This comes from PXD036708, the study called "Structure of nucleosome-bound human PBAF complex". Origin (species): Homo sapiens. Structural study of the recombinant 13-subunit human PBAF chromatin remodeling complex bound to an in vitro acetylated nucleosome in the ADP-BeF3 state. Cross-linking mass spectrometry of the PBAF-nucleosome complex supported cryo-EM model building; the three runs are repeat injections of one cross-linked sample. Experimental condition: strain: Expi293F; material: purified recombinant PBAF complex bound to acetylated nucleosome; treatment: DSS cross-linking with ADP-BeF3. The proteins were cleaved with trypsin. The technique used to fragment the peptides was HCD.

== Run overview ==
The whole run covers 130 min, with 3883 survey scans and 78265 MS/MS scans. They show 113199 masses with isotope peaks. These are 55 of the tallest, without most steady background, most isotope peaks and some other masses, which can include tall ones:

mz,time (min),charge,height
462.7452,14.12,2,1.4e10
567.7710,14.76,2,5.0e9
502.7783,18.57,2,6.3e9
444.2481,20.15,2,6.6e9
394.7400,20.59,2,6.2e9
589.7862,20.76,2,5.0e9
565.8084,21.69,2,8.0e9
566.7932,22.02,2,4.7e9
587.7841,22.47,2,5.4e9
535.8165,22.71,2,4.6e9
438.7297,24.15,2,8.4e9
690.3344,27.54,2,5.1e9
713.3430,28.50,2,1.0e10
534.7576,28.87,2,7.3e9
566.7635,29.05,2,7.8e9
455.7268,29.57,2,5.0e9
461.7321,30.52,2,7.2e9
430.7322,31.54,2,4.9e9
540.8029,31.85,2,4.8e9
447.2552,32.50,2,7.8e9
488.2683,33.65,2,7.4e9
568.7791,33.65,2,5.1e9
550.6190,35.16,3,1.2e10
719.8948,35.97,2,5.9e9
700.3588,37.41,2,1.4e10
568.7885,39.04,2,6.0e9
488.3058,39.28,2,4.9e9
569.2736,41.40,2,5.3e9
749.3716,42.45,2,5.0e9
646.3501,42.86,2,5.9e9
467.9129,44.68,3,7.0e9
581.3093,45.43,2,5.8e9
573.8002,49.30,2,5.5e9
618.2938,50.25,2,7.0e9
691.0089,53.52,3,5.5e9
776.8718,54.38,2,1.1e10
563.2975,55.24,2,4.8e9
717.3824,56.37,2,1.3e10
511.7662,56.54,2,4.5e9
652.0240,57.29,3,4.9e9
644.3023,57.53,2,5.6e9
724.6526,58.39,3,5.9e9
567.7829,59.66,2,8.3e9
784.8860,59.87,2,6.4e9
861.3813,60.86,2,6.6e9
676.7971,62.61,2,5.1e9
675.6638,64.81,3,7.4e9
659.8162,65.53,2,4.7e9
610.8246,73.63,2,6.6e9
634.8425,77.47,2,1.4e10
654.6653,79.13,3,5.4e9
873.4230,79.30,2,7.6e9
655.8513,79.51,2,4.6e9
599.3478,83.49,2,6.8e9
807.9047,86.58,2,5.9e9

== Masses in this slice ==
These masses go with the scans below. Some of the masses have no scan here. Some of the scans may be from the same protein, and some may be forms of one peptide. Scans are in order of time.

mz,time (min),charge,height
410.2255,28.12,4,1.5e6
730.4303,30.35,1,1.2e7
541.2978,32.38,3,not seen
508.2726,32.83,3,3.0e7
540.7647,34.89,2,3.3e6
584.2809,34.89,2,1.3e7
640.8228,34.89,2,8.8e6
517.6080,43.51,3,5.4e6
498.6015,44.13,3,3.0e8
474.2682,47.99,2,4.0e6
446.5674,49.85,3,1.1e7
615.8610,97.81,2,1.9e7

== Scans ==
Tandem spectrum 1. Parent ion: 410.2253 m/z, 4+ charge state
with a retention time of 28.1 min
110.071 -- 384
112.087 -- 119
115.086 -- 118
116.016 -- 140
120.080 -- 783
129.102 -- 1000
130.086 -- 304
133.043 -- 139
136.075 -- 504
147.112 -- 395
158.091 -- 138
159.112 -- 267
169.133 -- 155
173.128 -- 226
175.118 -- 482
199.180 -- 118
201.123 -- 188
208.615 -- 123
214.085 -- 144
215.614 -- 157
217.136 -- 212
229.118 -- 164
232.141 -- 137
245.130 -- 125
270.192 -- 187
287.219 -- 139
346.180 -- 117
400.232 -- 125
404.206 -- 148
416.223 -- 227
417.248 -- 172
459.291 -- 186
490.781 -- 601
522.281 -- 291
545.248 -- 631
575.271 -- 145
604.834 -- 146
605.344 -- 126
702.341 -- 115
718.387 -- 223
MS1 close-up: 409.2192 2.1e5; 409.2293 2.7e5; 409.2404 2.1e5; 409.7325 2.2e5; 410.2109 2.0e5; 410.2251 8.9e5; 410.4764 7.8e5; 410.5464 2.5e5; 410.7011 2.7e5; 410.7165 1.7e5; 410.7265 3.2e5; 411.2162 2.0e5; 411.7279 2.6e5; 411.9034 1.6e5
Ion assignments: y_1 +K = 147.112, y_4 +PSK = 459.291, y_7²⁺ +M[+15.9949]VK = 417.248, y_8²⁺ +F = 490.781, y_10²⁺ +DL = 604.834, b_2 +RL = 270.192, b_3²⁺ +C[+57.0215] = 215.614, b_4 +D = 545.248, y_1-H2O = 129.102, y_1-NH3 = 130.086, immonium R-NH3 = 112.087, immonium F = 120.080, immonium C(cam) = 133.043
Top candidate: RLC[+57.0215]DLFM[+15.9949]VKPSKK
Confidence in the match: 0.99

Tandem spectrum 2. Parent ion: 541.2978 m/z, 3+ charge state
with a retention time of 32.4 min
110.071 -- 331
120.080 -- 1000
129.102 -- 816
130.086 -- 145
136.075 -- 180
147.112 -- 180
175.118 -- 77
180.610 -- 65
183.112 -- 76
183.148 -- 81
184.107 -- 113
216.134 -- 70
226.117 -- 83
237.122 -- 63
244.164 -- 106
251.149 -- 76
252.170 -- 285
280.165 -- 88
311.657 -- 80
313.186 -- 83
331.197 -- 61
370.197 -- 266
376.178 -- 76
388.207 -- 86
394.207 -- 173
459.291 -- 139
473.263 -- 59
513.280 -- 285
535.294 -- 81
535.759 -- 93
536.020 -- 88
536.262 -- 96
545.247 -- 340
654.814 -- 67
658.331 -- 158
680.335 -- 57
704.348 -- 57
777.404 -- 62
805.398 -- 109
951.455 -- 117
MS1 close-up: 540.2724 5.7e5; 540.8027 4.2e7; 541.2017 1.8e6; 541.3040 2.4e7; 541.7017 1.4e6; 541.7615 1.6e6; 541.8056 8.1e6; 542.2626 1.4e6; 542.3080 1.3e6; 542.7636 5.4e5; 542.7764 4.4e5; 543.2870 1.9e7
Relative to scan 1, this peptide measures about 16.00 Da lighter. The peaks in common include scan 1's b_4, y_1 and y_4.
Ion assignments: y_1 +K = 147.112, y_4 +PSK = 459.291, b_4 = 545.247, b_5 +L = 658.331, b_6 +F = 805.398, y_1-H2O = 129.102, y_1-NH3 = 130.086, a_6 = 777.404, precursor-H2O³⁺ = 535.294, internal KPS = 313.186, immonium F = 120.080
Top candidate: RLC[+57.0215]DLFMVKPSKK
Confidence in the match: 0.90

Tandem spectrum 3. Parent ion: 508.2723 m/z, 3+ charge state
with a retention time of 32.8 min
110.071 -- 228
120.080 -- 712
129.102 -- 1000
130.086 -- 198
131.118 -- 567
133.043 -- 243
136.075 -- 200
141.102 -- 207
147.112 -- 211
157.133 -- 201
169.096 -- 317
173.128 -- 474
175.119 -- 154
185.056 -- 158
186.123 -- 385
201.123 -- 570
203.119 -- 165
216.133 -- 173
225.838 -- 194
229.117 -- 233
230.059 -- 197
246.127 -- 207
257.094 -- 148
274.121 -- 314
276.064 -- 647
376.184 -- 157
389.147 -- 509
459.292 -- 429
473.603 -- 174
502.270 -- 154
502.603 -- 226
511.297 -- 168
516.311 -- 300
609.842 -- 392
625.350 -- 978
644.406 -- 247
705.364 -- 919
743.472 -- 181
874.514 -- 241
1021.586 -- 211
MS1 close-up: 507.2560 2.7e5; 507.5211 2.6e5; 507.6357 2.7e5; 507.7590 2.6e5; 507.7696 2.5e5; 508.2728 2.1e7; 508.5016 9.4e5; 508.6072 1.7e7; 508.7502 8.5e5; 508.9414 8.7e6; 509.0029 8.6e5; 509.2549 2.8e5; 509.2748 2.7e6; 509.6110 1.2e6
Ion assignments: y_1 +K = 147.112, y_4 +PSK = 459.292, y_5 +K[+57.0215] = 644.406, y_6 +V = 743.472, y_7 +M = 874.514, y_8 +F = 1021.586, y_8²⁺ = 511.297, y_10²⁺ +DL = 625.350, y_11²⁺ +C[+57.0215] = 705.364, b_2 +LC[+57.0215] = 274.121, b_3 +D = 389.147, y_1-H2O = 129.102, y_1-NH3 = 130.086, a_2 = 246.127, precursor-H2O³⁺ = 502.270, precursor-NH3³⁺ = 502.603, internal DL-CO = 201.123, internal SK = 216.133, internal DL = 229.117, internal C[+57.0215]D = 276.064, internal DLF = 376.184, immonium F = 120.080, immonium C(cam) = 133.043
Top candidate: LC[+57.0215]DLFMVK[+57.0215]PSKK
Confidence in the match: 0.55
Runners-up: LC[+57.0215]DLFMVKPSK[+57.0215]K (prob. 0.20)

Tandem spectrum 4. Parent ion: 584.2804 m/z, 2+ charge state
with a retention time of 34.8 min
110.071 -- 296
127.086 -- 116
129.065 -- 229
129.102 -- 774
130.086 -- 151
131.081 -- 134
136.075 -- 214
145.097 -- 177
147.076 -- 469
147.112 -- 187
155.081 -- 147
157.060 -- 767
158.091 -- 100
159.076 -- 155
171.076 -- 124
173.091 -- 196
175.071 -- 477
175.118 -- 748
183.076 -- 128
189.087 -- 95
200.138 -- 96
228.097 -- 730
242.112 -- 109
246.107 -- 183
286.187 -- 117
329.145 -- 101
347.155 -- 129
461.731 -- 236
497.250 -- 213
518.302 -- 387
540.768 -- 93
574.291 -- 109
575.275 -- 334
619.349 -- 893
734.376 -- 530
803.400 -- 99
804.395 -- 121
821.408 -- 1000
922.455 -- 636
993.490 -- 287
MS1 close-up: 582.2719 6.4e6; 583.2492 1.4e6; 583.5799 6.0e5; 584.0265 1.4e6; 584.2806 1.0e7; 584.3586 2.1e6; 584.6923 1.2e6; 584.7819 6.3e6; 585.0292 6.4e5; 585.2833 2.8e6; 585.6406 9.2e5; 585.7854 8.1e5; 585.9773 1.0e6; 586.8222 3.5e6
Ion assignments: y_1 +R = 175.118, y_5 = 518.302, y_6 +T = 619.349, y_7 +D = 734.376, y_8 +S = 821.408, y_9 +T = 922.455, y_9²⁺ = 461.731, y_10 +A = 993.490, y_10²⁺ = 497.250, y_11²⁺ +S = 540.768, b_2 +SS = 175.071, b_3 +A = 246.107, b_4 +T = 347.155, y_1-NH3 = 158.091, y_2-NH3 = 286.187, y_8-H2O = 803.400, b_2-H2O = 157.060, b_3-H2O = 228.097, b_4-H2O = 329.145, a_2 = 147.076, precursor-H2O²⁺ = 575.275, internal SA-CO = 131.081, internal AT-CO = 145.097, internal AT-H2O = 155.081, internal SA = 159.076, internal TS-H2O = 171.076, internal AT = 173.091, internal TS = 189.087, internal AK = 200.138
Top candidate: SSATSDTGSAKR
Confidence in the match: 0.99

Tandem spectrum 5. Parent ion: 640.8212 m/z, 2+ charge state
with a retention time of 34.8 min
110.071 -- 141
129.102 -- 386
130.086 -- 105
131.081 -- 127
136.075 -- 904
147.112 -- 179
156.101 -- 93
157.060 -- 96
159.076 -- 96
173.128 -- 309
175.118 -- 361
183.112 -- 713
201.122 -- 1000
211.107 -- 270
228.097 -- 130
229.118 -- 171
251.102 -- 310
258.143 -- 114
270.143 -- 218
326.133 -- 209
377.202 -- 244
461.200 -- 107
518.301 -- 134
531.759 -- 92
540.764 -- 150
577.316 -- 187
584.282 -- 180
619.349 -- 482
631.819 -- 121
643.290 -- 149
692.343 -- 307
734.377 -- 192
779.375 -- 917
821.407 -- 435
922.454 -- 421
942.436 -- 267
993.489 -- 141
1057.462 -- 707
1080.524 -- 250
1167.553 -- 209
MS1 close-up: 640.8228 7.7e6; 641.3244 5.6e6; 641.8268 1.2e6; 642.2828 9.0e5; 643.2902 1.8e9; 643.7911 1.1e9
Relative to scan 4, the neutral mass is about 113.08 Da heavier. The two peak together, so the shorter may have broken off the longer in the ion source. Shared peaks include that scan's y_1, y_5, y_6, y_7, y_8, y_9, y_10 and y_11²⁺.
Ion assignments: y_1 +R = 175.118, y_5 = 518.301, y_6 +T = 619.349, y_7 +D = 734.377, y_8 +S = 821.407, y_9 +T = 922.454, y_10 +A = 993.489, y_11 +S = 1080.524, y_11²⁺ = 540.764, y_12 +S = 1167.553, y_12²⁺ = 584.282, b_2 +IS = 201.122, y_11-H2O²⁺ = 531.759, b_2-H2O = 183.112, b_3-H2O = 270.143, a_2 = 173.128, precursor-H2O²⁺ = 631.819, internal SA-CO = 131.081, internal SA = 159.076
Top candidate: ISSATSDTGSAKR
Confidence in the match: 0.99

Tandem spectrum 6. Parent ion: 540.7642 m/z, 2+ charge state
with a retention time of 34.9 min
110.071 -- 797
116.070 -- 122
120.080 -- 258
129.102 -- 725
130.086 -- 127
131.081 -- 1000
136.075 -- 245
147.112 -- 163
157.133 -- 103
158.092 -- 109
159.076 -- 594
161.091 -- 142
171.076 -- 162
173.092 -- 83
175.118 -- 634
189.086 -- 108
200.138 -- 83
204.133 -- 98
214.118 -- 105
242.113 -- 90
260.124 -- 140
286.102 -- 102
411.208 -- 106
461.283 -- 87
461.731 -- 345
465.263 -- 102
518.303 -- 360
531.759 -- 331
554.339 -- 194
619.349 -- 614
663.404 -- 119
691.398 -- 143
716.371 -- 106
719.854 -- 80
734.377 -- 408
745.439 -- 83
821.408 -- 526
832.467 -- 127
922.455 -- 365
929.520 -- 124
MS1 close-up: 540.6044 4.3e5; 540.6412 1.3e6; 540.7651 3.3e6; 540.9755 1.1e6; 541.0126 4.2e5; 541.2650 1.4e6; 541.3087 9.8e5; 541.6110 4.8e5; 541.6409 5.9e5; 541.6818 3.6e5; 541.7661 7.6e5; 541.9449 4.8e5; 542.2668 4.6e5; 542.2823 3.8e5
Against scan 4, the neutral mass is about 87.03 Da lighter. The two peak together, so the shorter may have broken off the longer in the ion source. Shared peaks include scan 4's y_1, y_5, y_6, y_7, y_8, y_9 and y_9²⁺. Moved by the same mass: scan 4's b_3 to 159.076 (b_2 here), b_4 to 260.124 (b_3 here).
Ion assignments: y_1 +R = 175.118, y_4 +SAK = 461.283, y_5 +G = 518.303, y_6 +T = 619.349, y_7 +D = 734.377, y_8 +S = 821.408, y_8²⁺ = 411.208, y_9 +T = 922.455, y_9²⁺ = 461.731, b_2 +SA = 159.076, b_3 +T = 260.124, y_1-NH3 = 158.092, y_7-H2O = 716.371, b_3-H2O = 242.113, a_2 = 131.081, precursor-H2O²⁺ = 531.759, internal TS-CO = 161.091, internal TS-H2O = 171.076, internal AT = 173.092, internal TS = 189.086, internal AK = 200.138
Top candidate: SATSDTGSAKR
Confidence in the match: 0.99

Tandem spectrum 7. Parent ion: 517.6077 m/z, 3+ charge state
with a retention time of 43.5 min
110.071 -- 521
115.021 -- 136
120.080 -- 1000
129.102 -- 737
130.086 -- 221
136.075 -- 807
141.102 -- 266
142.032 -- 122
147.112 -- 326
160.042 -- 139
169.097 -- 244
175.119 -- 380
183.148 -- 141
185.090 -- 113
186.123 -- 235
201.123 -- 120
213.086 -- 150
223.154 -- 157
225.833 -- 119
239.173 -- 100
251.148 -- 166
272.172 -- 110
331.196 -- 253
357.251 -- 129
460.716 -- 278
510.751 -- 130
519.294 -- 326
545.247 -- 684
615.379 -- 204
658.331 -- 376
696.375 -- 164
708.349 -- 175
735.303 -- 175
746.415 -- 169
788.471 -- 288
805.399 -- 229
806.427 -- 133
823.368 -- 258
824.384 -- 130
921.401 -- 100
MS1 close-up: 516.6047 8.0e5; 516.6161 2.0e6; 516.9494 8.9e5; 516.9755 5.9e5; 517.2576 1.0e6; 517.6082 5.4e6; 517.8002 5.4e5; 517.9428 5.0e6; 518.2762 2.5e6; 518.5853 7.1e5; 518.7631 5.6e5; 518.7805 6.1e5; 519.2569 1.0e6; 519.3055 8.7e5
Against scan 2, the neutral mass is about 71.07 Da lighter. Recurring here: that scan's b_4, b_5, b_6 and y_1.
Ion assignments: y_1 +K = 147.112, y_3 +PS = 331.196, y_5 +VK[+57.0215] = 615.379, y_6 +M = 746.415, b_4 = 545.247, b_5 +L = 658.331, b_6 +F = 805.399, y_1-H2O = 129.102, y_1-NH3 = 130.086, immonium F = 120.080
Top candidate: RLC[+57.0215]DLFMVK[+57.0215]PSK
Confidence in the match: 0.70

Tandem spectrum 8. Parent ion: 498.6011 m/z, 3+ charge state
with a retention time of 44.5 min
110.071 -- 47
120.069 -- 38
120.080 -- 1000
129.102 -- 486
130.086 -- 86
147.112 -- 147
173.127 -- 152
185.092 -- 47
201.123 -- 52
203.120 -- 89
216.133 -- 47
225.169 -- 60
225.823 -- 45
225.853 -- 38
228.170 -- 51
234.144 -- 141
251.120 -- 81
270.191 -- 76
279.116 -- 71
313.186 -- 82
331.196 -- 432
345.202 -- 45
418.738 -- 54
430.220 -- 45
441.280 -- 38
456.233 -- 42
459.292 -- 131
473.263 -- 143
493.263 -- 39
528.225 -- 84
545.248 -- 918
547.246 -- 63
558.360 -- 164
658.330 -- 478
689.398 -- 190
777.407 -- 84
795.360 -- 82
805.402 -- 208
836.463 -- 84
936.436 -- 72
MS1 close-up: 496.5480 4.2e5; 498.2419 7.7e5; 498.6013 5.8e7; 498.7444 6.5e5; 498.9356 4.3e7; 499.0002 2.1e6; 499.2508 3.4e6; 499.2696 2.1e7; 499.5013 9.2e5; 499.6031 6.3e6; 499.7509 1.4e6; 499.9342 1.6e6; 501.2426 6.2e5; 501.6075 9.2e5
Against scan 2, the neutral mass is about 128.09 Da lighter. Shared peaks include that scan's b_4, b_5, b_6 and y_1. Moved by the same mass: that scan's y_4 to 331.196 (y_3 here).
Ion assignments: y_1 +K = 147.112, y_2 +S = 234.144, y_3 +P = 331.196, y_4 +K = 459.292, y_5 +V = 558.360, y_6 +M = 689.398, y_6²⁺ = 345.202, y_7 +F = 836.463, y_7²⁺ = 418.738, b_2 +RL = 270.191, b_3 +C[+57.0215] = 430.220, b_4 +D = 545.248, b_5 +L = 658.330, b_6 +F = 805.402, b_7 +M = 936.436, y_1-H2O = 129.102, y_1-NH3 = 130.086, y_2-H2O = 216.133, y_3-H2O = 313.186, y_4-H2O = 441.280, b_4-NH3 = 528.225, a_6 = 777.407, internal PS = 185.092, internal VK = 228.170, internal FM-CO = 251.120, internal FM = 279.116, immonium F = 120.080
Top candidate: RLC[+57.0215]DLFMVKPSK
Confidence in the match: 0.99

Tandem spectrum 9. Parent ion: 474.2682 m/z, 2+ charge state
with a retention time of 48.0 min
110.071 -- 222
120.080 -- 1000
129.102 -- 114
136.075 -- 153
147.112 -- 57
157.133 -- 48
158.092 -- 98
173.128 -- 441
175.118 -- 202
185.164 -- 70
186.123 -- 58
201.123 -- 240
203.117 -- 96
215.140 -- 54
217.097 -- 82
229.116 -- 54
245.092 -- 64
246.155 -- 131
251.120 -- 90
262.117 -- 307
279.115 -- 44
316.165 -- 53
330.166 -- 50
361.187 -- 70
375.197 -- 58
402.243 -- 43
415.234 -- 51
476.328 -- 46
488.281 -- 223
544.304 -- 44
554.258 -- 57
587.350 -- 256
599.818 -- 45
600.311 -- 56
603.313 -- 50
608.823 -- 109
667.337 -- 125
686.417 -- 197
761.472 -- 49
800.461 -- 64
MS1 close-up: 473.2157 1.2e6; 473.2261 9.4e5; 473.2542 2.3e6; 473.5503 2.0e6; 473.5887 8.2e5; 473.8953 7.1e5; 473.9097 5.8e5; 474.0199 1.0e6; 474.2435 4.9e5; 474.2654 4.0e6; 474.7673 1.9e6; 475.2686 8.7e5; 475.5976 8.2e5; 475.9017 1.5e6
Ion assignments: y_1 +R = 175.118, y_2 +A = 246.155, y_3 +E = 375.197, y_4 +L = 488.281, y_5 +V = 587.350, y_6 +V = 686.417, y_7 +N = 800.461, b_2 +FN = 262.117, b_3 +V = 361.187, y_1-NH3 = 158.092, b_2-NH3 = 245.092, immonium F = 120.080
Top candidate: FNVVLEAR
Confidence in the match: 0.99

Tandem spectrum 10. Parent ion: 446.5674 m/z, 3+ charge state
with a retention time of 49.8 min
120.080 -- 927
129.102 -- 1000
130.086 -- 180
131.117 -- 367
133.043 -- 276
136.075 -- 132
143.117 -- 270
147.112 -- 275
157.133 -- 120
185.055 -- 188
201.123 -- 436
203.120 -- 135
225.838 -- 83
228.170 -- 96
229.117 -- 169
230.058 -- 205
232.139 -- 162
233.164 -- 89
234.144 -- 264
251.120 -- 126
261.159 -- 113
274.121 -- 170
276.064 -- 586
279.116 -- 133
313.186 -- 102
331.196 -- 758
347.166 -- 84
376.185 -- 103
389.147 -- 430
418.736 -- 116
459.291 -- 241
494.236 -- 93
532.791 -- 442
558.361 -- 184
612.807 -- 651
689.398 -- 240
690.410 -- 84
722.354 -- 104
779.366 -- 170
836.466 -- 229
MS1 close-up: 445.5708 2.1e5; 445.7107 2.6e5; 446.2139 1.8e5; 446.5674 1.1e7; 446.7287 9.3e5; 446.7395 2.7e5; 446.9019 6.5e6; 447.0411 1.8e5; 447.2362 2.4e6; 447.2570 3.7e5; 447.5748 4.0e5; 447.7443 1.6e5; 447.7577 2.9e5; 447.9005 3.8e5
Against scan 8, this peptide measures about 156.10 Da lighter. Shared peaks include that scan's y_1, y_2, y_3, y_4, y_5, y_6, y_7 and y_7²⁺. Moved by the same mass: that scan's b_3 to 274.121 (b_2 here), b_4 to 389.147 (b_3 here).
Ion assignments: y_1 +K = 147.112, y_2 +S = 234.144, y_3 +P = 331.196, y_4 +K = 459.291, y_5 +V = 558.361, y_6 +M = 689.398, y_7 +F = 836.466, y_7²⁺ = 418.736, y_9²⁺ +DL = 532.791, y_10²⁺ +C[+57.0215] = 612.807, b_2 +LC[+57.0215] = 274.121, b_3 +D = 389.147, y_1-H2O = 129.102, y_1-NH3 = 130.086, y_3-H2O = 313.186, internal DL-CO = 201.123, internal VK = 228.170, internal DL = 229.117, internal LF-CO = 233.164, internal FM-CO = 251.120, internal LF = 261.159, internal C[+57.0215]D = 276.064, internal FM = 279.116, internal DLF = 376.185, immonium F = 120.080, immonium C(cam) = 133.043
Top candidate: LC[+57.0215]DLFMVKPSK
Confidence in the match: 0.99

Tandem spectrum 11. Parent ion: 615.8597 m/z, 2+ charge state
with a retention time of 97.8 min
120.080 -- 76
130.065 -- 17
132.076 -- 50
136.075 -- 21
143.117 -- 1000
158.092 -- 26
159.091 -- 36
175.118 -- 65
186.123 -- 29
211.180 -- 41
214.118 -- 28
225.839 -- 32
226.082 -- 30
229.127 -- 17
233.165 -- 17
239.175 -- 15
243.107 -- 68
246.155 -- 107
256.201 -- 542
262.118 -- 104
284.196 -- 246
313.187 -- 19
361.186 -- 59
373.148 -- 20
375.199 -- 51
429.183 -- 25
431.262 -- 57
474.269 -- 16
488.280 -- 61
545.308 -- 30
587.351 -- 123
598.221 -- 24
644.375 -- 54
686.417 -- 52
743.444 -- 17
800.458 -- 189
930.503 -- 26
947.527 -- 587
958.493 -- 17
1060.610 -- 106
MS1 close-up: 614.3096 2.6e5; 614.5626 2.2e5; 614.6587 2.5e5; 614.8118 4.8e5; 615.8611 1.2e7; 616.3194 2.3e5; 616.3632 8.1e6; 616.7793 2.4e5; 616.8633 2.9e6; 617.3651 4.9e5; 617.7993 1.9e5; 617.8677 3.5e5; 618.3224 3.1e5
Compared with scan 9, this peptide measures about 283.18 Da heavier. Recurring here: scan 9's y_1, y_2, y_3, y_4, y_5, y_6 and y_7. Shifted by that mass: that scan's b_2 to 545.308 (b_4 here), b_3 to 644.375 (b_5 here).
Ion assignments: y_1 +R = 175.118, y_2 +A = 246.155, y_3 +E = 375.199, y_4 +L = 488.280, y_5 +V = 587.351, y_6 +V = 686.417, y_7 +N = 800.458, y_8 +F = 947.527, y_8²⁺ = 474.269, y_9 +L = 1060.610, b_2 +[+57.0215]-IL = 284.196, b_3 +F = 431.262, b_4 +N = 545.308, b_5 +V = 644.375, b_6 +V = 743.444, y_1-NH3 = 158.092, y_2-NH3 = 229.127, y_8-NH3 = 930.503, a_1 = 143.117, a_2 = 256.201, internal NV-CO = 186.123, internal NV = 214.118, internal FN = 262.118, internal NVV = 313.187, internal FNV = 361.186, immonium F = 120.080
Top candidate: [+57.0215]-ILFNVVLEAR
Confidence in the match: 0.85

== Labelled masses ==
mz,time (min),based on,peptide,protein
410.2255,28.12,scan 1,RLC[+57.0215]DLFM[+15.9949]VKPSKK,PBRM1
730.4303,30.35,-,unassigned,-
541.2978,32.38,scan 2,RLC[+57.0215]DLFMVKPSKK,PBRM1
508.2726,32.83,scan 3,LC[+57.0215]DLFMVK[+57.0215]PSKK (uncertain),"PBRM1, if the peptide is right"
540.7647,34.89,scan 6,SATSDTGSAKR,PBRM1
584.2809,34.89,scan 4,SSATSDTGSAKR,PBRM1
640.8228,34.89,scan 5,ISSATSDTGSAKR,PBRM1
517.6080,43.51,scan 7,RLC[+57.0215]DLFMVK[+57.0215]PSK (uncertain),"PBRM1, if the peptide is right"
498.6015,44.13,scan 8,RLC[+57.0215]DLFMVKPSK,PBRM1
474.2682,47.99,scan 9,FNVVLEAR,PBRM1
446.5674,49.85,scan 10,LC[+57.0215]DLFMVKPSK,PBRM1
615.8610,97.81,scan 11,[+57.0215]-ILFNVVLEAR,PBRM1

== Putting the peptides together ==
- Scans 1, 2, 4, 5, 6, 8, 9, 10 and 11: 8 peptides of Protein polybromo-1 (PBRM1, Q86U86). These scans cover residues 500-512, 525-534 and 541-553 of its 1689 residues. Scans 3 and 7 may belong here too.